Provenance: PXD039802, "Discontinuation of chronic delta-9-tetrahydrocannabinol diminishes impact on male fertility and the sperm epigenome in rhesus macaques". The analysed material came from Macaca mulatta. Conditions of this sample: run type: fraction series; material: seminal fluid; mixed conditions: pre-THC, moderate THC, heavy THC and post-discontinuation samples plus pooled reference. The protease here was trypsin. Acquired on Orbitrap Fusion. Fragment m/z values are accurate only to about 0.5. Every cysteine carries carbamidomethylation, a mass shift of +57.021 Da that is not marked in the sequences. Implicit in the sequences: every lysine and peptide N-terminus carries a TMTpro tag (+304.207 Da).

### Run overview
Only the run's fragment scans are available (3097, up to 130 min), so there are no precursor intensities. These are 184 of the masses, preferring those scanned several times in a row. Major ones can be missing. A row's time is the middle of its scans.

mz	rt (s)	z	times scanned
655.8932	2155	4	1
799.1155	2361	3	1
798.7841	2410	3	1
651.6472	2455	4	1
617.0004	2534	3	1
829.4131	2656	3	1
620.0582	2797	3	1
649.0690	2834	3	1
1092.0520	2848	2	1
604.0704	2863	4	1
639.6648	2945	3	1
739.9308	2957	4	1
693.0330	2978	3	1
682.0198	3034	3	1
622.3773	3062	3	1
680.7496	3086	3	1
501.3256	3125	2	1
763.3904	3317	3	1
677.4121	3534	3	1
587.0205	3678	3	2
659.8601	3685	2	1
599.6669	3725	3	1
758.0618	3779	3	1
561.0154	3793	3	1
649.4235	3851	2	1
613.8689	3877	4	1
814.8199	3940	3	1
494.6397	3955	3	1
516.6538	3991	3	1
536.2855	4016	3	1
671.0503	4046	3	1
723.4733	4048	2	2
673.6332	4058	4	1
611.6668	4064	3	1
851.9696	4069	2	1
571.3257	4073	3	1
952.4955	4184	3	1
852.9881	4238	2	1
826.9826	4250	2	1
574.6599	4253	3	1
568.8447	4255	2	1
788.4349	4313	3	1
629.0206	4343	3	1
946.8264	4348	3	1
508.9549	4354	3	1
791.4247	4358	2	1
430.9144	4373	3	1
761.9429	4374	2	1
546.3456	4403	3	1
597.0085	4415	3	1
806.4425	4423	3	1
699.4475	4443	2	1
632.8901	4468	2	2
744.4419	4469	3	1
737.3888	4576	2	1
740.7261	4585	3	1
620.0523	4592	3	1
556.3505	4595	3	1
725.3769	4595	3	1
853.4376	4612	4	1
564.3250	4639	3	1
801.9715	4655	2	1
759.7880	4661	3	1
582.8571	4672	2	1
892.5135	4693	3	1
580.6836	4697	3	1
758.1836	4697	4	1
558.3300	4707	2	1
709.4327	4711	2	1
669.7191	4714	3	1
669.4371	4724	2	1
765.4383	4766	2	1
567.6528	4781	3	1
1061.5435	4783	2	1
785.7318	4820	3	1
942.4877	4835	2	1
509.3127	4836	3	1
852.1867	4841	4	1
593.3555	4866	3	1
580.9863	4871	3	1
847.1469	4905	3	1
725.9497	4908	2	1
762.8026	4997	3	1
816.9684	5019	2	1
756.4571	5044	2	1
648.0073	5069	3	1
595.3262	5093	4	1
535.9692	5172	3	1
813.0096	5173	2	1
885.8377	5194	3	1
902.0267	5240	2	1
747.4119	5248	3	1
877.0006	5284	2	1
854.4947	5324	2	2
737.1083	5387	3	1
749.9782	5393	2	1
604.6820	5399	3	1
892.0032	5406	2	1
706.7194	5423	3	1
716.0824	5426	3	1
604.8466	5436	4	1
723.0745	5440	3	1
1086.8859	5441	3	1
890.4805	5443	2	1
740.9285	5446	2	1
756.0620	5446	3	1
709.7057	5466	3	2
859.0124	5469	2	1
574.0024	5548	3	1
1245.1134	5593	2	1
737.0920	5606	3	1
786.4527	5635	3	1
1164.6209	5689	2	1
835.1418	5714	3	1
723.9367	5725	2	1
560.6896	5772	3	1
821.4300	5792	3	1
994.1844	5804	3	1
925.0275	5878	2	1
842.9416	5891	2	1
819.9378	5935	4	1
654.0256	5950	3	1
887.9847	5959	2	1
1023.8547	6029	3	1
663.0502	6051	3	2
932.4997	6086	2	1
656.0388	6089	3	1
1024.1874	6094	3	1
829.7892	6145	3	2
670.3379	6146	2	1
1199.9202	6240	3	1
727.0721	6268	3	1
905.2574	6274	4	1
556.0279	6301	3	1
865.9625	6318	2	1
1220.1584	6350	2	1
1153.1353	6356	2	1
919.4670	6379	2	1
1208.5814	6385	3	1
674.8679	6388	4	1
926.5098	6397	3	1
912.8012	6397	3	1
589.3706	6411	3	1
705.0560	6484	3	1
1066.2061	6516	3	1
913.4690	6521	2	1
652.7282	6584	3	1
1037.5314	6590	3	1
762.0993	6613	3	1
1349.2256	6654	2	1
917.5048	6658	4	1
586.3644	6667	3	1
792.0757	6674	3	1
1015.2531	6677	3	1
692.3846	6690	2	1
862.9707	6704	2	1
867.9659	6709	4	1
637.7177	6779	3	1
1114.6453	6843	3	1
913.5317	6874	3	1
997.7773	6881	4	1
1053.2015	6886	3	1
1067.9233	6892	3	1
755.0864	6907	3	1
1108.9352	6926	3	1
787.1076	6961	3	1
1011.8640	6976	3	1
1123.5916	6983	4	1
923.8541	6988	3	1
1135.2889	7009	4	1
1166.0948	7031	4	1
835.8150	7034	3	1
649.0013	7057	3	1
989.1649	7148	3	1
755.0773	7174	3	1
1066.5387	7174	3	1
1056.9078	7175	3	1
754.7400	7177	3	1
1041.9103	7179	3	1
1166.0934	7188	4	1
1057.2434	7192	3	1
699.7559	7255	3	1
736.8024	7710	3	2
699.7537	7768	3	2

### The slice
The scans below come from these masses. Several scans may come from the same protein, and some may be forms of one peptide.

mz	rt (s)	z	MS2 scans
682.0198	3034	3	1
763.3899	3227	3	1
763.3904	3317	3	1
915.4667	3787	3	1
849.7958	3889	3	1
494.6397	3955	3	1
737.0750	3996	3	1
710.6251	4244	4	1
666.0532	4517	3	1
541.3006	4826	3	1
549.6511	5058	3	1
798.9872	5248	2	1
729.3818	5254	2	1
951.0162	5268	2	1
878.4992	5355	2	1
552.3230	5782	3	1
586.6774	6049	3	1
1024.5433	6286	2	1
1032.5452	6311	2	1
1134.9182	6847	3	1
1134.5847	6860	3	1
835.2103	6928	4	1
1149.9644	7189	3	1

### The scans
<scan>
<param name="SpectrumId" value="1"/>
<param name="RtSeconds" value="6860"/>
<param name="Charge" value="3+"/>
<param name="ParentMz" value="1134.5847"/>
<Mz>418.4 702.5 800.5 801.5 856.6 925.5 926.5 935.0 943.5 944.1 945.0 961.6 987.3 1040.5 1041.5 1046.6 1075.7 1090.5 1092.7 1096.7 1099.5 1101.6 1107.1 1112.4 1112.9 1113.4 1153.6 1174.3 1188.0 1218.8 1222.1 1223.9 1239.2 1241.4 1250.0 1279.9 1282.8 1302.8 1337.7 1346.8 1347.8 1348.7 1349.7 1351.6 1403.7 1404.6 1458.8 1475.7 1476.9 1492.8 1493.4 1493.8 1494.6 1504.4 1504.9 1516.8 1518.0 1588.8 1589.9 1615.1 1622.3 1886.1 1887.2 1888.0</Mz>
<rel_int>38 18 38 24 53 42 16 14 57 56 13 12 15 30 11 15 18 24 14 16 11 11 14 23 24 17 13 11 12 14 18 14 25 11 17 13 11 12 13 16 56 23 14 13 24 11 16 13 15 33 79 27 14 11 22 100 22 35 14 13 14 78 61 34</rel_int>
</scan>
ID: LPWVCEEGAGIPTVLQGHIDCGSLLGYR - 0.99
Source protein: Serine incorporator 2 (SERINC2, A0A1D5QFC3)
Annotation:
y8: 925.5
y9: 1040.5
y10: 1153.6
y13: 1475.7
y14: 1588.8
y17: 1886.1
y17²⁺: 943.5
y21²⁺: 1092.7
y25²⁺: 1351.6
y27²⁺: 1492.8
b1: 418.4
b4: 800.5
b7: 1218.8
b9: 1346.8
b10: 1403.7
b10²⁺: 702.5
b11: 1516.8
b20²⁺: 1239.2
b25²⁺: 1504.4
y13-NH3: 1458.8
y12 or b22²⁺: 1347.8
b4 iso1: 801.5
y8 iso1: 926.5
y9 iso1: 1041.5
b10 iso1: 1404.6
y13 iso1: 1476.9
b11 iso1: 1518.0
y14 iso1: 1589.9
y17 iso1: 1887.2

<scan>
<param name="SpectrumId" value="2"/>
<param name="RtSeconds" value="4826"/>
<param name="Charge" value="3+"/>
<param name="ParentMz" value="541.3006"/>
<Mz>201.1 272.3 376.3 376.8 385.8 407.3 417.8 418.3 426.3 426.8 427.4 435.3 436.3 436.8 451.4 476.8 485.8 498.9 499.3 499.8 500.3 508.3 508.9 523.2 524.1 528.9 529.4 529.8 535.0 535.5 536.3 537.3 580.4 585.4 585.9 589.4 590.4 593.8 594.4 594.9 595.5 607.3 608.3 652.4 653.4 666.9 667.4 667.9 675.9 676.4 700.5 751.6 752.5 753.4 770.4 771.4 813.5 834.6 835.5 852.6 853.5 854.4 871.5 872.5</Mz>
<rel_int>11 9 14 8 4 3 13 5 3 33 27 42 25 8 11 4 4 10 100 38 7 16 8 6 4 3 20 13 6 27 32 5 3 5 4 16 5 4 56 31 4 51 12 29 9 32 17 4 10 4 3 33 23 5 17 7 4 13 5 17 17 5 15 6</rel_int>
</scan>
ID: YALVTYATYPR - 0.99
Source protein: Complement C2 (C2, F6YJW2)
Annotation:
y2: 272.3
y3: 435.3
y4: 536.3
y5: 607.3
y6: 770.4
y6²⁺: 385.8
y7: 871.5
y8²⁺: 485.8
b3: 652.4
b4: 751.6
b5: 852.6
b5²⁺: 426.8
b6²⁺: 508.3
b8²⁺: 594.4
b9²⁺: 675.9
y5-H2O: 589.4
b5-H2O: 834.6
b5-H2O²⁺: 417.8
b6-H2O²⁺: 499.3
b8-H2O²⁺: 585.4
b9-H2O²⁺: 666.9
y4 iso1: 537.3
y5-H2O iso1: 590.4
y5 iso1: 608.3
b3 iso1: 653.4
y6 iso1: 771.4
b5-H2O iso1: 835.5
y7 iso1: 872.5

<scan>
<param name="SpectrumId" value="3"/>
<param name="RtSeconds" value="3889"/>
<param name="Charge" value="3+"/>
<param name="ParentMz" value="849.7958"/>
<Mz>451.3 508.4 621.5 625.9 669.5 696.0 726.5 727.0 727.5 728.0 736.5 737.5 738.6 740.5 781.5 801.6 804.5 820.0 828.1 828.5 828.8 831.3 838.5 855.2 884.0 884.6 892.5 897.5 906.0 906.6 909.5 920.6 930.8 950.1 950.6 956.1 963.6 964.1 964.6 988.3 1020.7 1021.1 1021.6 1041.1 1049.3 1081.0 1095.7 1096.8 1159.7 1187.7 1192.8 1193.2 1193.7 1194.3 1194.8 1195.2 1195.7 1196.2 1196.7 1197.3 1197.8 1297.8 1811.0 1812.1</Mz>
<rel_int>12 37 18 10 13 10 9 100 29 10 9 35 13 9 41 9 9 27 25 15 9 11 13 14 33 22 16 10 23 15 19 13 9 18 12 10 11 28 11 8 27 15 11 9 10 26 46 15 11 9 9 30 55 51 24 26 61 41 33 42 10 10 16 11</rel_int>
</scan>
ID: KPQCQSDWQCLGK - 0.99
Source protein: WAP four-disulfide core domain protein 5 (SLPI, A0A5F7ZQ54)
Annotation:
y1: 451.3
y2: 508.4
y3: 621.5
y4: 781.5
y5: 909.5
y6: 1095.7
y8: 1297.8
y12: 1811.0
y12²⁺: 906.0
b1: 737.5
b5²⁺: 625.9
b6²⁺: 669.5
b7²⁺: 727.0
b8²⁺: 820.0
b9²⁺: 884.0
b10²⁺: 964.1
b11²⁺: 1020.7
b12²⁺: 1049.3
y5-NH3: 892.5
b1 iso1: 738.6
y6 iso1: 1096.8
y12 iso1: 1812.1

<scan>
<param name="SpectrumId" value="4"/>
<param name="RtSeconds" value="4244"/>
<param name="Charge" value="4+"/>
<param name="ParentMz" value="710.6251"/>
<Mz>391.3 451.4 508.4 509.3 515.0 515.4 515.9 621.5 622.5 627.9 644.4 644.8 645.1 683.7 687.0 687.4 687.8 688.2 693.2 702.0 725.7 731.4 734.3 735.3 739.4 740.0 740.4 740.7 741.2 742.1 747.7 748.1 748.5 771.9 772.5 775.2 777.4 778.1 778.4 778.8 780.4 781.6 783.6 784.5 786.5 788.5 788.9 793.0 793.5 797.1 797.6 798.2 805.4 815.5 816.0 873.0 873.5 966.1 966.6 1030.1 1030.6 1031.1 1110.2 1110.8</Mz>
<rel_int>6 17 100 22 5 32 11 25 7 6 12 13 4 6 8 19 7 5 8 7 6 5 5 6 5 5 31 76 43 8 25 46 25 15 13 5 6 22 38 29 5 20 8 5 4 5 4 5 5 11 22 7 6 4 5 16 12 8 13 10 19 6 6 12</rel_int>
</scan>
Against scan 3, the neutral mass is about 292.11 Da heavier. The peaks in common include scan 3's y1, y2, y3 and y4. Shifted by that mass, divided by the ion's charge: scan 3's b5²⁺ to 771.9 (b7²⁺ here), b6²⁺ to 815.5 (b8²⁺ here), b7²⁺ to 873.0 (b9²⁺ here), b8²⁺ to 966.1 (b10²⁺ here), b9²⁺ to 1030.1 (b11²⁺ here).
ID: YEKPQCQSDWQCLGK - 0.99
Source protein: WAP four-disulfide core domain protein 5 (SLPI, A0A5F7ZQ54)
Annotation:
y1: 451.4
y2: 508.4
y3: 621.5
y4: 781.6
y10²⁺: 793.5
b3²⁺: 515.4
b7²⁺: 771.9
b8²⁺: 815.5
b9²⁺: 873.0
b10²⁺: 966.1
b11²⁺: 1030.1
b12²⁺: 1110.2
y2 iso1: 509.3
y3 iso1: 622.5

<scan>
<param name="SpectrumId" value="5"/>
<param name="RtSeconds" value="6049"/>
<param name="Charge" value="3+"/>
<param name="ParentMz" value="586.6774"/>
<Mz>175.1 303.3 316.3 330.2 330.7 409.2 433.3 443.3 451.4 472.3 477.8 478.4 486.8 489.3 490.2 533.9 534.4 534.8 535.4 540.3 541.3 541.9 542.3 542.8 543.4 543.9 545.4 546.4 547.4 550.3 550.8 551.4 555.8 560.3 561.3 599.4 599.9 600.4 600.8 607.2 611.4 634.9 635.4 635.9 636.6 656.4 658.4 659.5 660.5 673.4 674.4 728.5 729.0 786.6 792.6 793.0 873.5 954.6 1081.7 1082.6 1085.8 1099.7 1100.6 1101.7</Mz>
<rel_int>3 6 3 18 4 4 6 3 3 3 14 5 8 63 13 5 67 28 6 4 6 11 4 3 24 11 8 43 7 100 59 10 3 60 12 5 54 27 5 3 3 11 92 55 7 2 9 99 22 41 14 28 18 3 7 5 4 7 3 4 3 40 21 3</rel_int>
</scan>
ID: QIIPESLLAWQR - 0.99
Source protein: Phospholipase B-like (PLBD1, F6TC57)
Annotation:
y1: 175.1
y2: 303.3
y3: 489.3
y4: 560.3
y5: 673.4
y6: 786.6
y7: 873.5
y9: 1099.7
y9²⁺: 550.3
b1: 433.3
b2: 546.4
b3: 659.5
b3²⁺: 330.2
b6²⁺: 486.8
b7: 1085.8
b8²⁺: 599.9
b9²⁺: 635.4
b10²⁺: 728.5
b11²⁺: 792.6
y3-NH3: 472.3
y5-NH3: 656.4
y9-NH3: 1082.6
y9-H2O²⁺: 541.3
b6-H2O: 954.6
b6-H2O²⁺: 477.8
b7-H2O²⁺: 534.4
b7²⁺ or y4-NH3: 543.4
y3 iso1: 490.2
b2 iso1: 547.4
y4 iso1: 561.3
b3 iso1: 660.5
y5 iso1: 674.4
y9 iso1: 1100.6

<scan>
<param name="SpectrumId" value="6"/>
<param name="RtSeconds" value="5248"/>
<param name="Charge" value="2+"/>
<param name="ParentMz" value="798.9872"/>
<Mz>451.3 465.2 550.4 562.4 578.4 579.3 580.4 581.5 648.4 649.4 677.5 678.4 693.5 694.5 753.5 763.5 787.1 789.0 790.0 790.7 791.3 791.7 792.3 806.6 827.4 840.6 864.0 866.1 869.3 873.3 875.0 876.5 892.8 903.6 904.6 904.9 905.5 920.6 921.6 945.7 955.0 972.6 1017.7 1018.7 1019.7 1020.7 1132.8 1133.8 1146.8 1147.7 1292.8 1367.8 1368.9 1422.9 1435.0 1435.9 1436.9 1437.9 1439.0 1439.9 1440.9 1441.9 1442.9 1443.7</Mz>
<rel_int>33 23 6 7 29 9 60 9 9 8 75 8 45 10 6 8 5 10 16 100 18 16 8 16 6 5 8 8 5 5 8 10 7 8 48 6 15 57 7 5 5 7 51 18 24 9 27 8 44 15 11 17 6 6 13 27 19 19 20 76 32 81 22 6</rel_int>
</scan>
ID: CLVNLIEK - 0.99
Source protein: Complement C2 (C2, F6YJW2)
Annotation:
y1: 451.3
y2: 580.4
y3: 693.5
y4: 806.6
y5: 920.6
y6: 1019.7
y7: 1132.8
b1: 465.2
b2: 578.4
b3: 677.5
b4: 791.3
b5: 904.6
b6: 1017.7
b7: 1146.8
y2-H2O: 562.4
y5-NH3: 903.6
a2: 550.4
a4: 763.5
p-H2O²⁺: 790.0
b2 iso1: 579.3
y2 iso1: 581.5
b3 iso1: 678.4
y3 iso1: 694.5
y5 iso1: 921.6
b6 iso1: 1018.7
y6 iso1: 1020.7
y7 iso1: 1133.8
b7 iso1: 1147.7

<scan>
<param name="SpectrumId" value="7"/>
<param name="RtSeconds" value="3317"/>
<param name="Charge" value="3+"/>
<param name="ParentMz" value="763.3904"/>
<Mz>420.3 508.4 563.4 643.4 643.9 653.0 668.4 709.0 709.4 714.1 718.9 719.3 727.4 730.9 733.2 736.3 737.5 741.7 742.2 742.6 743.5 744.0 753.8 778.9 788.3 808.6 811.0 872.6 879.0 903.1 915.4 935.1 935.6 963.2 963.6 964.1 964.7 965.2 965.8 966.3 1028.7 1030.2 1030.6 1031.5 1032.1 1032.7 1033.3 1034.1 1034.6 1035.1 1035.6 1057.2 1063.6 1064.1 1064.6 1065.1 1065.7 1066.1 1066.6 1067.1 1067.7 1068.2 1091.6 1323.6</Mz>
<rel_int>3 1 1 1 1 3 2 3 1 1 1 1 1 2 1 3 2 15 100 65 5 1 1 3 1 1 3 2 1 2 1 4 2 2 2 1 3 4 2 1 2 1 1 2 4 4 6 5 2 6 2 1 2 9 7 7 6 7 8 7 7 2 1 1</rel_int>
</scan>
ID: DLKCCMGM[Oxidation]CGK - 0.90
Source protein: WAP four-disulfide core domain protein 5 (SLPI, A0A5F7ZQ54)
Annotation:
y3: 668.4
y5: 872.6
y10²⁺: 935.1
b1: 420.3
b6²⁺: 709.0
b8²⁺: 811.0

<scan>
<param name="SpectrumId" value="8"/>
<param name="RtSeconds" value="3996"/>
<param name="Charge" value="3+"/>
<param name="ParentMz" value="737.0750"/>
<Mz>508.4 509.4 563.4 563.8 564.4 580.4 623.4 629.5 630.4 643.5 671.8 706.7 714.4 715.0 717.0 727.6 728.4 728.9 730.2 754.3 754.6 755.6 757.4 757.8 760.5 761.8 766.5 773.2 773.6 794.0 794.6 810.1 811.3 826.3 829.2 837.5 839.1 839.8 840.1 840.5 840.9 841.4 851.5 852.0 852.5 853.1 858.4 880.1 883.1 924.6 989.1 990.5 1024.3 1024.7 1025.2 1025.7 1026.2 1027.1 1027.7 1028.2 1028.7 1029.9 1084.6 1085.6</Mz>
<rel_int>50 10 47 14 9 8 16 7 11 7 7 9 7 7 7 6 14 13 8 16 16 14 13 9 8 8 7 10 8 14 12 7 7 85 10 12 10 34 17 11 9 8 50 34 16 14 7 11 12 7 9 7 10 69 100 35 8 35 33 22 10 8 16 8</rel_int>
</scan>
ID: LCKDCGIMDGK - 0.98
Source protein: Tubulin polymerization promoting protein family member 2 (TPPP2, F7GL65)
Annotation:
y2: 508.4
y3: 623.4
y6: 924.6
y7: 1084.6
b4²⁺: 563.4
b5²⁺: 643.5
b6²⁺: 671.8
b7²⁺: 728.4
b8²⁺: 794.0
b9²⁺: 851.5
b10²⁺: 880.1
y2 iso1: 509.4
y7 iso1: 1085.6

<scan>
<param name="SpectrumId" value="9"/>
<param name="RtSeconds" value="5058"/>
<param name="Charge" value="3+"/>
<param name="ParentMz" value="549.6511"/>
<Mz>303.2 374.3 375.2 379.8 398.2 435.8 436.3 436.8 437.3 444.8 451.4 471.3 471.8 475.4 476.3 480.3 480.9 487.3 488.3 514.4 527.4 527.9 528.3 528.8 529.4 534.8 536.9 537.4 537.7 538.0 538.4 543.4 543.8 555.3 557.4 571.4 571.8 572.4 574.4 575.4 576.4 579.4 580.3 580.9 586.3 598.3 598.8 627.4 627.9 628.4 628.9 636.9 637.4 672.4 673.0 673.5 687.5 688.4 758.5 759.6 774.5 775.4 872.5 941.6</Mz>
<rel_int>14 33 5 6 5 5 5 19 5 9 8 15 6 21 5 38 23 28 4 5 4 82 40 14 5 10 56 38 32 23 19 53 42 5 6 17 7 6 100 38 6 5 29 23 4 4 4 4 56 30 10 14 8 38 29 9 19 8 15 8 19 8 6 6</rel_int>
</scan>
ID: RQVAEQGTAARR - 0.20; else GLVPSDLTSLGQR - 0.10
Another sequence also explains some of the peaks.
Source protein: Complex 1 LYR protein domain-containing protein (EGK_14437, G7MQH8), if the peptide is right
Annotation (top candidate):
y5: 574.4
y9²⁺: 480.3
b7²⁺: 537.4
y5-NH3: 557.4
y9-H2O²⁺: 471.3
b2-H2O: 571.4
b7-H2O²⁺: 528.3
y8²⁺ or b5²⁺: 444.8
p-H2O³⁺: 543.8
y5 iso1: 575.4

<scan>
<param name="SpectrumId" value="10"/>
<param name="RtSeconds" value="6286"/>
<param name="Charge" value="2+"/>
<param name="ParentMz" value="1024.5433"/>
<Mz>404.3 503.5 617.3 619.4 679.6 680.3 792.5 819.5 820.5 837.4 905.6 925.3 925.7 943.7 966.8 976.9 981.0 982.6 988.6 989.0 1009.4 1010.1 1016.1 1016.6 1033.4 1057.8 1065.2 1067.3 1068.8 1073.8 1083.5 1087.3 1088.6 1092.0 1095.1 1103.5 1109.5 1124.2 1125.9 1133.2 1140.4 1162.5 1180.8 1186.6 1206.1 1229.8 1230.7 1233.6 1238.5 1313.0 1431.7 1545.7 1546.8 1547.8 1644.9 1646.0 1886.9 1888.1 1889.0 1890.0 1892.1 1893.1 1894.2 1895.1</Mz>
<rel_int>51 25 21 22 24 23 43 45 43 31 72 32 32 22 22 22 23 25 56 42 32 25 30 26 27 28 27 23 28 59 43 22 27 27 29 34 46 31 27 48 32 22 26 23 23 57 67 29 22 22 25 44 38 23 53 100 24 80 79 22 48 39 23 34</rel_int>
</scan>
ID: VVNSDYTQFALMLSR - 0.99
Source protein: Epididymal-specific lipocalin-12 (LCN12, F7EEW4)
Annotation:
y5: 619.4
y7: 837.4
y10: 1229.8
y12: 1431.7
y13: 1545.7
y14: 1644.9
b1: 404.3
b2: 503.5
b3: 617.3
b5: 819.5
b6: 982.6
b7: 1083.5
y13 iso1: 1546.8

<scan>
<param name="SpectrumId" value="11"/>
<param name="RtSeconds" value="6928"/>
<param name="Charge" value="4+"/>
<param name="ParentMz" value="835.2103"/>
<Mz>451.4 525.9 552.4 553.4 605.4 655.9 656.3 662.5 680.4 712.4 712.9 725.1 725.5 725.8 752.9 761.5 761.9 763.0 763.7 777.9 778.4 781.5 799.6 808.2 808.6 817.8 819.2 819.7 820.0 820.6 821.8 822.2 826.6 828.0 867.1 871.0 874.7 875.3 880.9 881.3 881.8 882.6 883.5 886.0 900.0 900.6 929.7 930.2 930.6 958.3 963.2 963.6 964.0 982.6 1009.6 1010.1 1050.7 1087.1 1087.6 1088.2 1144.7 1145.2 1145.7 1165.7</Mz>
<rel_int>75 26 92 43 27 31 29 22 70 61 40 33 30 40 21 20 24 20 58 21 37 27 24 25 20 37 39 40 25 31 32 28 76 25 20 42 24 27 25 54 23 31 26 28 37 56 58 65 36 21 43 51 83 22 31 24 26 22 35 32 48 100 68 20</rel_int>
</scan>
ID: DEVLESIYGLMEGKDPATTGATK - 0.99
Source protein: Tubulin polymerization promoting protein family member 2 (TPPP2, F7GL65)
Annotation:
y1: 451.4
y2: 552.4
y4: 680.4
y5: 781.5
y6: 882.6
y8: 1050.7
y8²⁺: 525.9
y9: 1165.7
y10²⁺: 799.6
y11²⁺: 828.0
y13²⁺: 958.3
b4: 761.5
b11²⁺: 778.4
b13²⁺: 871.0
b14²⁺: 1087.1
b15²⁺: 1144.7
y3-H2O: 605.4
y4-H2O: 662.5
y2 iso1: 553.4

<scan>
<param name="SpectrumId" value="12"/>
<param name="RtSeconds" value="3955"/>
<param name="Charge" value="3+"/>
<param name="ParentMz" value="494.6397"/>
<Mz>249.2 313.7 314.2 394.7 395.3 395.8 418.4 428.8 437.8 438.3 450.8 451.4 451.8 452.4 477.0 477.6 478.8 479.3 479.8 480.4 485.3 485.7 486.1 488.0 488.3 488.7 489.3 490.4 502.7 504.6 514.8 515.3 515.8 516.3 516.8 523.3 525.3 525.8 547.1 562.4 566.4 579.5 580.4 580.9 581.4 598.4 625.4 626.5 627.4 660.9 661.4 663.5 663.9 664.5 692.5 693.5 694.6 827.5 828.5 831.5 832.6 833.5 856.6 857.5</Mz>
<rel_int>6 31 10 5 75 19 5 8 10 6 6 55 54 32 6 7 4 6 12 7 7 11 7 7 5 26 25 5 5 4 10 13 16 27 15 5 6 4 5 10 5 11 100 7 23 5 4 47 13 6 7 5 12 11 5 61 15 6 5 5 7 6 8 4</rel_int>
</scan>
ID: unidentified

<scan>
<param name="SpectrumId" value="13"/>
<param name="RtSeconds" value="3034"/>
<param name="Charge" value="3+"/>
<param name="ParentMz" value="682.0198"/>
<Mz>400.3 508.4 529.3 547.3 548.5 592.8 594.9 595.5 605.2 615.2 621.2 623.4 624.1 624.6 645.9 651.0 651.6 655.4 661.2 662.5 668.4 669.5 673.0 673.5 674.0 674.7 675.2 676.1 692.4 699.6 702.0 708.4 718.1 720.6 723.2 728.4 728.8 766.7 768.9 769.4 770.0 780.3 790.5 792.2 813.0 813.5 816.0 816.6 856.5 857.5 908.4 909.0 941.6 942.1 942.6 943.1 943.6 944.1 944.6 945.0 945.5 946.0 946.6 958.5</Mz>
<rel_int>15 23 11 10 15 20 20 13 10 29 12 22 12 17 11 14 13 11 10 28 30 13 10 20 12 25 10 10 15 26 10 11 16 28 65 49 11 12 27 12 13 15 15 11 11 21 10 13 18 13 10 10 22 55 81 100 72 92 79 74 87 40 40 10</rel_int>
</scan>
ID: KCCMGMCGK - 0.55
Source protein: WAP four-disulfide core domain protein 5 (SLPI, A0A5F7ZQ54), if the peptide is right
Annotation:
y2: 508.4
y3: 668.4
y4²⁺: 400.3
y5: 856.5
b3²⁺: 529.3
b4²⁺: 594.9
b5²⁺: 623.4
b7²⁺: 768.9
y3 iso1: 669.5

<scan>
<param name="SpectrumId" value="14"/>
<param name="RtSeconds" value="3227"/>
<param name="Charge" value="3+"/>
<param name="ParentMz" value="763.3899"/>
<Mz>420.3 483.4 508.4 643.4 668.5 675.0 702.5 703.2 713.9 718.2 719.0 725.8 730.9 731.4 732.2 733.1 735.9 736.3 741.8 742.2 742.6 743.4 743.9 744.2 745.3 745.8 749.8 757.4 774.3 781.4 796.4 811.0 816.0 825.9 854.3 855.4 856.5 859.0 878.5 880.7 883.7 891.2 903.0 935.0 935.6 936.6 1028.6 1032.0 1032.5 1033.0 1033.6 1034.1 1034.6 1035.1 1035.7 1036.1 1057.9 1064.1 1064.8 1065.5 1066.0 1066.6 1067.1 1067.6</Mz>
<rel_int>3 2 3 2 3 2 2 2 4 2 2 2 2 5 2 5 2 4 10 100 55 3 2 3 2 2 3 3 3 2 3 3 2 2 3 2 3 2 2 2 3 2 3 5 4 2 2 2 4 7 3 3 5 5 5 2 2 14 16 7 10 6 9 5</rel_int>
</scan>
Same precursor as scan 7. A modification may sit on another residue here, which would move the fragments between the two sites. Recurring here: scan 7's b1, b8²⁺, y3 and y10²⁺.
ID: DLKCCM[Oxidation]GMCGK - 0.80; else DLKCCMGM[Oxidation]CGK - 0.05
The peaks do not settle the modification site.
Source protein: WAP four-disulfide core domain protein 5 (SLPI, A0A5F7ZQ54)
Annotation (top candidate):
y2: 508.4
y3: 668.5
y5: 856.5
y9²⁺: 878.5
y10²⁺: 935.0
b1: 420.3
b5²⁺: 643.4
b8²⁺: 811.0

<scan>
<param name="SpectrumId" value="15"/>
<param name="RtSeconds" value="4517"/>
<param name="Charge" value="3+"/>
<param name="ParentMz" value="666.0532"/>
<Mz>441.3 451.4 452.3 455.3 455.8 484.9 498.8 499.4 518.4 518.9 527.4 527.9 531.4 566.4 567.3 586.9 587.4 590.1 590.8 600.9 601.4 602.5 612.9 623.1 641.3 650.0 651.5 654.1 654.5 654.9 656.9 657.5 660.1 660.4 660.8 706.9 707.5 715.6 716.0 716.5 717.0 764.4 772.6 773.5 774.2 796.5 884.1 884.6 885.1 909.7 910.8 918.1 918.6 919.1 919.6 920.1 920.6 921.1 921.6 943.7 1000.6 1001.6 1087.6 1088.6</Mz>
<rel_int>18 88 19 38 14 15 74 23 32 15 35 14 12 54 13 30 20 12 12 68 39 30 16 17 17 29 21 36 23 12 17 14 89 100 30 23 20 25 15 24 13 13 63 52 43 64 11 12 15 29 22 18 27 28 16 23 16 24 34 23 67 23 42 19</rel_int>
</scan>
ID: IIALGHSGFETDK - 0.99
Source protein: 5'-nucleotidase (NT5E, F7GPZ7)
Annotation:
y1: 451.4
y2: 566.4
y4: 796.5
y5: 943.7
y6: 1000.6
y7: 1087.6
y8²⁺: 612.9
y9²⁺: 641.3
b2: 531.4
b4: 715.6
b5: 772.6
b6: 909.7
b6²⁺: 455.3
b7²⁺: 498.8
b9²⁺: 600.9
b11²⁺: 716.0
b8²⁺ or y12³⁺: 527.4
p-H2O³⁺: 660.4
y1 iso1: 452.3
y2 iso1: 567.3
y6 iso1: 1001.6
y7 iso1: 1088.6

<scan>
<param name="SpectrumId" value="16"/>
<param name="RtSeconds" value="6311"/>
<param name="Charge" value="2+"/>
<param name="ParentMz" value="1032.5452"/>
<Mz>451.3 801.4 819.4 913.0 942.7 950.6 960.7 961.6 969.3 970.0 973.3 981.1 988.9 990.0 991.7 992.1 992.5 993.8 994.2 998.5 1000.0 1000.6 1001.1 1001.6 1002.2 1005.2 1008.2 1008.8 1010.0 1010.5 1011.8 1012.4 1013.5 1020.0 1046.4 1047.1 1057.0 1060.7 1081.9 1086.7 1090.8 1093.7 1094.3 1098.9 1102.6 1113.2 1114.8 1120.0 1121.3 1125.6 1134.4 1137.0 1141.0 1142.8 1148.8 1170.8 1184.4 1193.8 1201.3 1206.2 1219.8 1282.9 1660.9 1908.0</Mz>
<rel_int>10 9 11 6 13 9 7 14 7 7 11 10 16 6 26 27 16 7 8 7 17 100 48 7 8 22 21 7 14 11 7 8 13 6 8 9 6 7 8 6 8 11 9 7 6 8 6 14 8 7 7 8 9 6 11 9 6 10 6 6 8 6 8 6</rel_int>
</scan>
ID: VVNSDYTQFALM[Oxidation]LSR - 0.60
Source protein: Epididymal-specific lipocalin-12 (LCN12, F7EEW4), if the peptide is right
Annotation:
y14: 1660.9
b5: 819.4
b5-H2O: 801.4
b8-H2O: 1193.8

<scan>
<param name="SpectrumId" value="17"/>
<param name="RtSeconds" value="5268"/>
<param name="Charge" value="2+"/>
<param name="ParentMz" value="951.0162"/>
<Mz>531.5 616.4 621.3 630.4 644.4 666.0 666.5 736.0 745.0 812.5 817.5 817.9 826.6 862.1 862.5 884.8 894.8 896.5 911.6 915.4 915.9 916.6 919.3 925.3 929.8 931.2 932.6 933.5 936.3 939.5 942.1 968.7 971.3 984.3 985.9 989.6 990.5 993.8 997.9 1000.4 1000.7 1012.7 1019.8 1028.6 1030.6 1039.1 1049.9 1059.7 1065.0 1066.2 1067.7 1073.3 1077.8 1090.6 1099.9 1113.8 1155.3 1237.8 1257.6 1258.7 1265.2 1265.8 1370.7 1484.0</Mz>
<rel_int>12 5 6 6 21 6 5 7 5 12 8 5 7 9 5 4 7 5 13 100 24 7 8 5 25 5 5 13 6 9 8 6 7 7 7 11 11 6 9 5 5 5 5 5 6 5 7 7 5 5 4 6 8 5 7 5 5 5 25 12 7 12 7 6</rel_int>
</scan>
ID: LLLPAVGPGHAGTYAC - 0.99
Source protein: V-set and immunoglobulin domain containing 10 like (VSIG10L, F7DFE6)
Annotation:
y9: 933.5
y10: 990.5
y13: 1257.6
y14: 1370.7
b2: 531.5
b3: 644.4
b5: 812.5
b6: 911.6
b7: 968.7
b15²⁺: 862.1
y9-H2O: 915.4
b14-H2O²⁺: 817.5
a3: 616.4
p-H2O²⁺: 942.1
y13 iso1: 1258.7

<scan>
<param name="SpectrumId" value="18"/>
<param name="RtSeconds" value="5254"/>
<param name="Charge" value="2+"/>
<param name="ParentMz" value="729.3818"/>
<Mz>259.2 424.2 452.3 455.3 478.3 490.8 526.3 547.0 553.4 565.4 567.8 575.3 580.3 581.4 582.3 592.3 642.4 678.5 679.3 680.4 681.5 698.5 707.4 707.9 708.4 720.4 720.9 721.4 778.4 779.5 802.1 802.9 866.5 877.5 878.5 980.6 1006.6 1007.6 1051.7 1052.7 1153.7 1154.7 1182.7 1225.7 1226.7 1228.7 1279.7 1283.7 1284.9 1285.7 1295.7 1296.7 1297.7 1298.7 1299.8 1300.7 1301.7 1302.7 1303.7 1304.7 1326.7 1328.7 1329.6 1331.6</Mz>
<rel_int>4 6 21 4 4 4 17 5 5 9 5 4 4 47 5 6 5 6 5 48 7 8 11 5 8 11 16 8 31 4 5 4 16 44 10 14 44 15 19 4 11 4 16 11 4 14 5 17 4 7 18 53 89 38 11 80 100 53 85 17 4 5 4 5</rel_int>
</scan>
ID: FEVWNAMTR - 0.99
Source protein: Epididymal-specific lipocalin-12 (LCN12, F7EEW4)
Annotation:
y4: 478.3
y5: 592.3
y6: 778.4
y7: 877.5
y8: 1006.6
b1: 452.3
b2: 581.4
b3: 680.4
b4: 866.5
b5: 980.6
b6: 1051.7
b7: 1182.7
b8: 1283.7
y2-NH3: 259.2
y5-NH3: 575.3
a1: 424.2
a2: 553.4
p-H2O²⁺: 720.4
b2 iso1: 582.3
b3 iso1: 681.5
y6 iso1: 779.5
y7 iso1: 878.5
y8 iso1: 1007.6
b6 iso1: 1052.7

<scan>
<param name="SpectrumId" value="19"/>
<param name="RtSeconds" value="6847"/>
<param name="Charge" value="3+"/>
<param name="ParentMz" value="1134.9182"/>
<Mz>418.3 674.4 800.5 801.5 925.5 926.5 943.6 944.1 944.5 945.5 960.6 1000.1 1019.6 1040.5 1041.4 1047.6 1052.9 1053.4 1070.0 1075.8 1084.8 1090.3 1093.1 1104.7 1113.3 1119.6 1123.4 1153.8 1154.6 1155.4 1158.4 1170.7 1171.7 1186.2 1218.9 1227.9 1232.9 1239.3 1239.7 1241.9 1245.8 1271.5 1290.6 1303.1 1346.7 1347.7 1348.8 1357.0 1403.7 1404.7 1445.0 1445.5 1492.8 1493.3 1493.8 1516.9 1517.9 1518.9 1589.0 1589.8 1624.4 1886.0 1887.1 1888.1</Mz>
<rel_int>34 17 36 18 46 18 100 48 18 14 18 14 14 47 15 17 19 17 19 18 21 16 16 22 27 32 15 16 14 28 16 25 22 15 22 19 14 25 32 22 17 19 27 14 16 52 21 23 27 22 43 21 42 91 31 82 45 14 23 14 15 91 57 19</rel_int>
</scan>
ID: LPWVCEEGAGIPTVLQGHIDCGSLLGYR as its M+1 isotope - 0.80; else LPWVCEEGAGIPTVLQ[Deamidated]GHIDCGSLLGYR - 0.10
A deamidated peptide is hard to tell from a heavier isotope of the unmodified one.
Source protein: Serine incorporator 2 (SERINC2, A0A1D5QFC3)
Annotation (top candidate):
y8: 925.5
y9: 1040.5
y11: 1290.6
y12: 1347.7
y14: 1589.0
y17: 1886.0
y17²⁺: 943.6
y18²⁺: 1000.1
y27²⁺: 1492.8
b1: 418.3
b4: 800.5
b5: 960.6
b9: 1346.7
b10: 1403.7
b11: 1516.9
b20²⁺: 1239.3
b17-H2O²⁺: 1047.6
b4 iso1: 801.5
y8 iso1: 926.5
y9 iso1: 1041.4
y12 iso1: 1348.8
b10 iso1: 1404.7
b11 iso1: 1517.9
y17 iso1: 1887.1

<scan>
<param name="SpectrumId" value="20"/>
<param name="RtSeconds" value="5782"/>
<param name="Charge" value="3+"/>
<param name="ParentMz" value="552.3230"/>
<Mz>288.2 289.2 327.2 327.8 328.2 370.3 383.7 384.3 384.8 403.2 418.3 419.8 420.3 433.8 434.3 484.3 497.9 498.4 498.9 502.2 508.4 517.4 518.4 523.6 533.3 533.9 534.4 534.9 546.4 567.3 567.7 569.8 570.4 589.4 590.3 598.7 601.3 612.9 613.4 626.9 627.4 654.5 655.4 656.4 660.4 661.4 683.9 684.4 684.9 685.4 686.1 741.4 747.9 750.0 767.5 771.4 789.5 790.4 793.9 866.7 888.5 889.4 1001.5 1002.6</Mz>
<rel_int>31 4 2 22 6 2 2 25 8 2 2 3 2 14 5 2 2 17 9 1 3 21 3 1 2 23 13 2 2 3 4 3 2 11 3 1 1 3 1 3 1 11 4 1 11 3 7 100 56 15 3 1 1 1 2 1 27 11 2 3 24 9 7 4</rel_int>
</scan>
ID: LVHLVEAWDLR - 0.99
Source protein: HEAT repeat-containing protein 7A (EGK_19363, G7N0B2)
Annotation:
y2: 288.2
y3: 403.2
y4: 589.4
y5: 660.4
y6: 789.5
y7: 888.5
y8: 1001.5
y9²⁺: 569.8
b2: 517.4
b3: 654.5
b3²⁺: 327.8
b4: 767.5
b4²⁺: 384.3
b5: 866.7
b5²⁺: 433.8
b6²⁺: 498.4
b7²⁺: 533.9
b8²⁺: 626.9
b9²⁺: 684.4
b2 iso1: 518.4
y4 iso1: 590.3
b3 iso1: 655.4
y5 iso1: 661.4
y6 iso1: 790.4
y7 iso1: 889.4
y8 iso1: 1002.6

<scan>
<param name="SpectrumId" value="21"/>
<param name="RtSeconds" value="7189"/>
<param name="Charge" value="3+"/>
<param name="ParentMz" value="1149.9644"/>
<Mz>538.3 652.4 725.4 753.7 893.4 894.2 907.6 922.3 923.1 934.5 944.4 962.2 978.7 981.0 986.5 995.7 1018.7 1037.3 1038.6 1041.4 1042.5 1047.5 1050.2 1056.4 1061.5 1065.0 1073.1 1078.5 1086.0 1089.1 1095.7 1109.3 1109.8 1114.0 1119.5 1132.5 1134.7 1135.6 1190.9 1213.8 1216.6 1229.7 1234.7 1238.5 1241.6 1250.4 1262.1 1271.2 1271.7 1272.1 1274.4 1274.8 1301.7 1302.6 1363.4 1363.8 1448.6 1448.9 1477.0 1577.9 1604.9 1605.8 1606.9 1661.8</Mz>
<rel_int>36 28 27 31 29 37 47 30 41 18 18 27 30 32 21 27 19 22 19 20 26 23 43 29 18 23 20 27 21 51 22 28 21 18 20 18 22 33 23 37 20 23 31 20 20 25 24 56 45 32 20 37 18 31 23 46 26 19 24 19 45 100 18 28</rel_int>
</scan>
ID: EDYLDVYVFGVGPLVDQVNINALASK as its M+1 isotope - 0.45; else EDYLDVYVFGVGPLVDQVN[Deamidated]INALASK - 0.40
A deamidated peptide is hard to tell from a heavier isotope of the unmodified one.
Source protein: Complement C2 (C2, F6YJW2)
Annotation (top candidate):
y2: 538.3
y6: 907.6
y8: 1134.7
y11: 1477.0
y14²⁺: 893.4
y15²⁺: 922.3
b8: 1301.7
b9: 1448.6
b11: 1604.9
b12: 1661.8
b20²⁺: 1271.2
b22²⁺: 1363.4

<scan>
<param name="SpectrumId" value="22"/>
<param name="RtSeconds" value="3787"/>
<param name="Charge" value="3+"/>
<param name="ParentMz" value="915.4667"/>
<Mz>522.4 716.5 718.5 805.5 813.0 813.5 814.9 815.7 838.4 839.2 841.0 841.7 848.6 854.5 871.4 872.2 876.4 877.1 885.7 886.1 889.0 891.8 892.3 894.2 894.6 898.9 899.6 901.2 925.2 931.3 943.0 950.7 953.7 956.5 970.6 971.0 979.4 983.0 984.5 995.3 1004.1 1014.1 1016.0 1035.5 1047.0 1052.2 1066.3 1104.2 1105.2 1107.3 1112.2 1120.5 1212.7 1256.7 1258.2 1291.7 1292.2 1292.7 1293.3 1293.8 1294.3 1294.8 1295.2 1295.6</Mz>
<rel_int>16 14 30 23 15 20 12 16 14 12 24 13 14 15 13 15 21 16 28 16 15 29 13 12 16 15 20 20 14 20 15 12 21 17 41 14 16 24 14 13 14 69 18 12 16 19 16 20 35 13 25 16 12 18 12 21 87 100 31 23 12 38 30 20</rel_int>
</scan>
ID: CCMGMCGKSCVSPVKA - 0.95
Source protein: WAP four-disulfide core domain protein 5 (SLPI, A0A5F7ZQ54)
Annotation:
y2: 522.4
y4: 718.5
y5: 805.5
y11²⁺: 901.2
y13²⁺: 995.3
b4: 813.5
b9²⁺: 841.0
b11²⁺: 970.6
b12²⁺: 1014.1
b14²⁺: 1112.2

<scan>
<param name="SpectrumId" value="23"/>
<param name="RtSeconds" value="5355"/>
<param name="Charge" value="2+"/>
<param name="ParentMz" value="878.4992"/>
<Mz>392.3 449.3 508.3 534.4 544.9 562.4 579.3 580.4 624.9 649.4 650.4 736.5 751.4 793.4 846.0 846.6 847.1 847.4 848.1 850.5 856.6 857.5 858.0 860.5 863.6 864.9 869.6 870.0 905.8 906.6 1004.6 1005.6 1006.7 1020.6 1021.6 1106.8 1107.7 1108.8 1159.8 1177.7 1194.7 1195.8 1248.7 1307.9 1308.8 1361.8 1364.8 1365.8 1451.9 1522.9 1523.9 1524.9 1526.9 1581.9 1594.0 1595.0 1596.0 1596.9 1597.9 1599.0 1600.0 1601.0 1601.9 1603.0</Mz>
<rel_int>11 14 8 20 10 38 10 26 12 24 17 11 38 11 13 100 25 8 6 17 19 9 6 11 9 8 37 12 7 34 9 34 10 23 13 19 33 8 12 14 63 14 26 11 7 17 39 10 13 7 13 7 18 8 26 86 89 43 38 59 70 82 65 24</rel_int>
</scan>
ID: SGLSSGLVTAALYGR - 0.99
Source protein: Biotinidase (BTD, A0A1D5Q9Y5)
Annotation:
y4: 508.3
y5: 579.3
y6: 650.4
y7: 751.4
y8: 850.5
y10: 1020.6
y11: 1107.7
y12: 1194.7
y13: 1307.9
y14: 1364.8
b1: 392.3
b2: 449.3
b3: 562.4
b4: 649.4
b5: 736.5
b6: 793.4
b7: 906.6
b8: 1005.6
b9: 1106.8
b10: 1177.7
b11: 1248.7
b12: 1361.8
b13: 1524.9
b14: 1581.9
b10-H2O: 1159.8
a3: 534.4
p-H2O²⁺: 869.6
b8 iso1: 1006.7
y10 iso1: 1021.6
y11 iso1: 1108.8
y12 iso1: 1195.8
y13 iso1: 1308.8
y14 iso1: 1365.8

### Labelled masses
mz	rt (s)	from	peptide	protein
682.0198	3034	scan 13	KCCMGMCGK (uncertain)	SLPI, if the peptide is right
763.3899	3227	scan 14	DLKCCM[Oxidation]GMCGK (site uncertain)	SLPI
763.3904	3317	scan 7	DLKCCMGM[Oxidation]CGK	SLPI
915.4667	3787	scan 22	CCMGMCGKSCVSPVKA	SLPI
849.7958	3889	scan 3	KPQCQSDWQCLGK	SLPI
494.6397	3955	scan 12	unknown	-
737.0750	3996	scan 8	LCKDCGIMDGK	TPPP2
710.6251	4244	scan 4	YEKPQCQSDWQCLGK	SLPI
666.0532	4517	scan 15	IIALGHSGFETDK	NT5E
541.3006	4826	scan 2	YALVTYATYPR	Complement C2 (F6YJW2)
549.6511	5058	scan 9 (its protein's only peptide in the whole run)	RQVAEQGTAARR (only a guess)	Complex 1 LYR protein domain-containing protein (G7MQH8), if the peptide is right (rests on one peptide)
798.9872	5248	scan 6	CLVNLIEK	Complement C2 (F6YJW2)
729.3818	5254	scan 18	FEVWNAMTR	LCN12
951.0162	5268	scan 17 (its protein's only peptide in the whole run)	LLLPAVGPGHAGTYAC	VSIG10L (rests on one peptide)
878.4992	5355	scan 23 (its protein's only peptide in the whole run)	SGLSSGLVTAALYGR	BTD (rests on one peptide)
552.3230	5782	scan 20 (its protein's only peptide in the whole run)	LVHLVEAWDLR	HEAT repeat-containing protein 7A (G7N0B2) (rests on one peptide)
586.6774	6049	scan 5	QIIPESLLAWQR	PLBD1
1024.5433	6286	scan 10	VVNSDYTQFALMLSR	LCN12
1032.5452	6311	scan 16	VVNSDYTQFALM[Oxidation]LSR (uncertain)	LCN12, if the peptide is right
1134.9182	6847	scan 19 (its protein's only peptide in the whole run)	LPWVCEEGAGIPTVLQGHIDCGSLLGYR as its M+1 isotope (uncertain)	SERINC2 (rests on one peptide)
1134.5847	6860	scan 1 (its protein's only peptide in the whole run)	LPWVCEEGAGIPTVLQGHIDCGSLLGYR	SERINC2 (rests on one peptide)
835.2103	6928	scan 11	DEVLESIYGLMEGKDPATTGATK	TPPP2
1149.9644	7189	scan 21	EDYLDVYVFGVGPLVDQVNINALASK as its M+1 isotope (uncertain)	Complement C2 (F6YJW2)

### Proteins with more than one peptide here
- Scans 2, 6 and 21: 3 peptides of Complement C2 (C2, F6YJW2). These scans cover residues 794-801, 811-821 and 922-947 of its 1265 residues.
- Scans 3, 4, 7, 14 and 22: 4 peptides of WAP four-disulfide core domain protein 5 (SLPI, A0A5F7ZQ54). These scans cover residues 46-60 and 114-132 of its 132 residues. Scan 13 may belong here too.
- Scans 8 and 11: 2 peptides of Tubulin polymerization promoting protein family member 2 (TPPP2, F7GL65). These scans cover residues 33-43 and 88-110 of its 170 residues.
- Scans 10 and 18: 2 peptides of Epididymal-specific lipocalin-12 (LCN12, F7EEW4). These scans cover residues 76-84 and 121-135 of its 192 residues. Scan 16 may belong here too.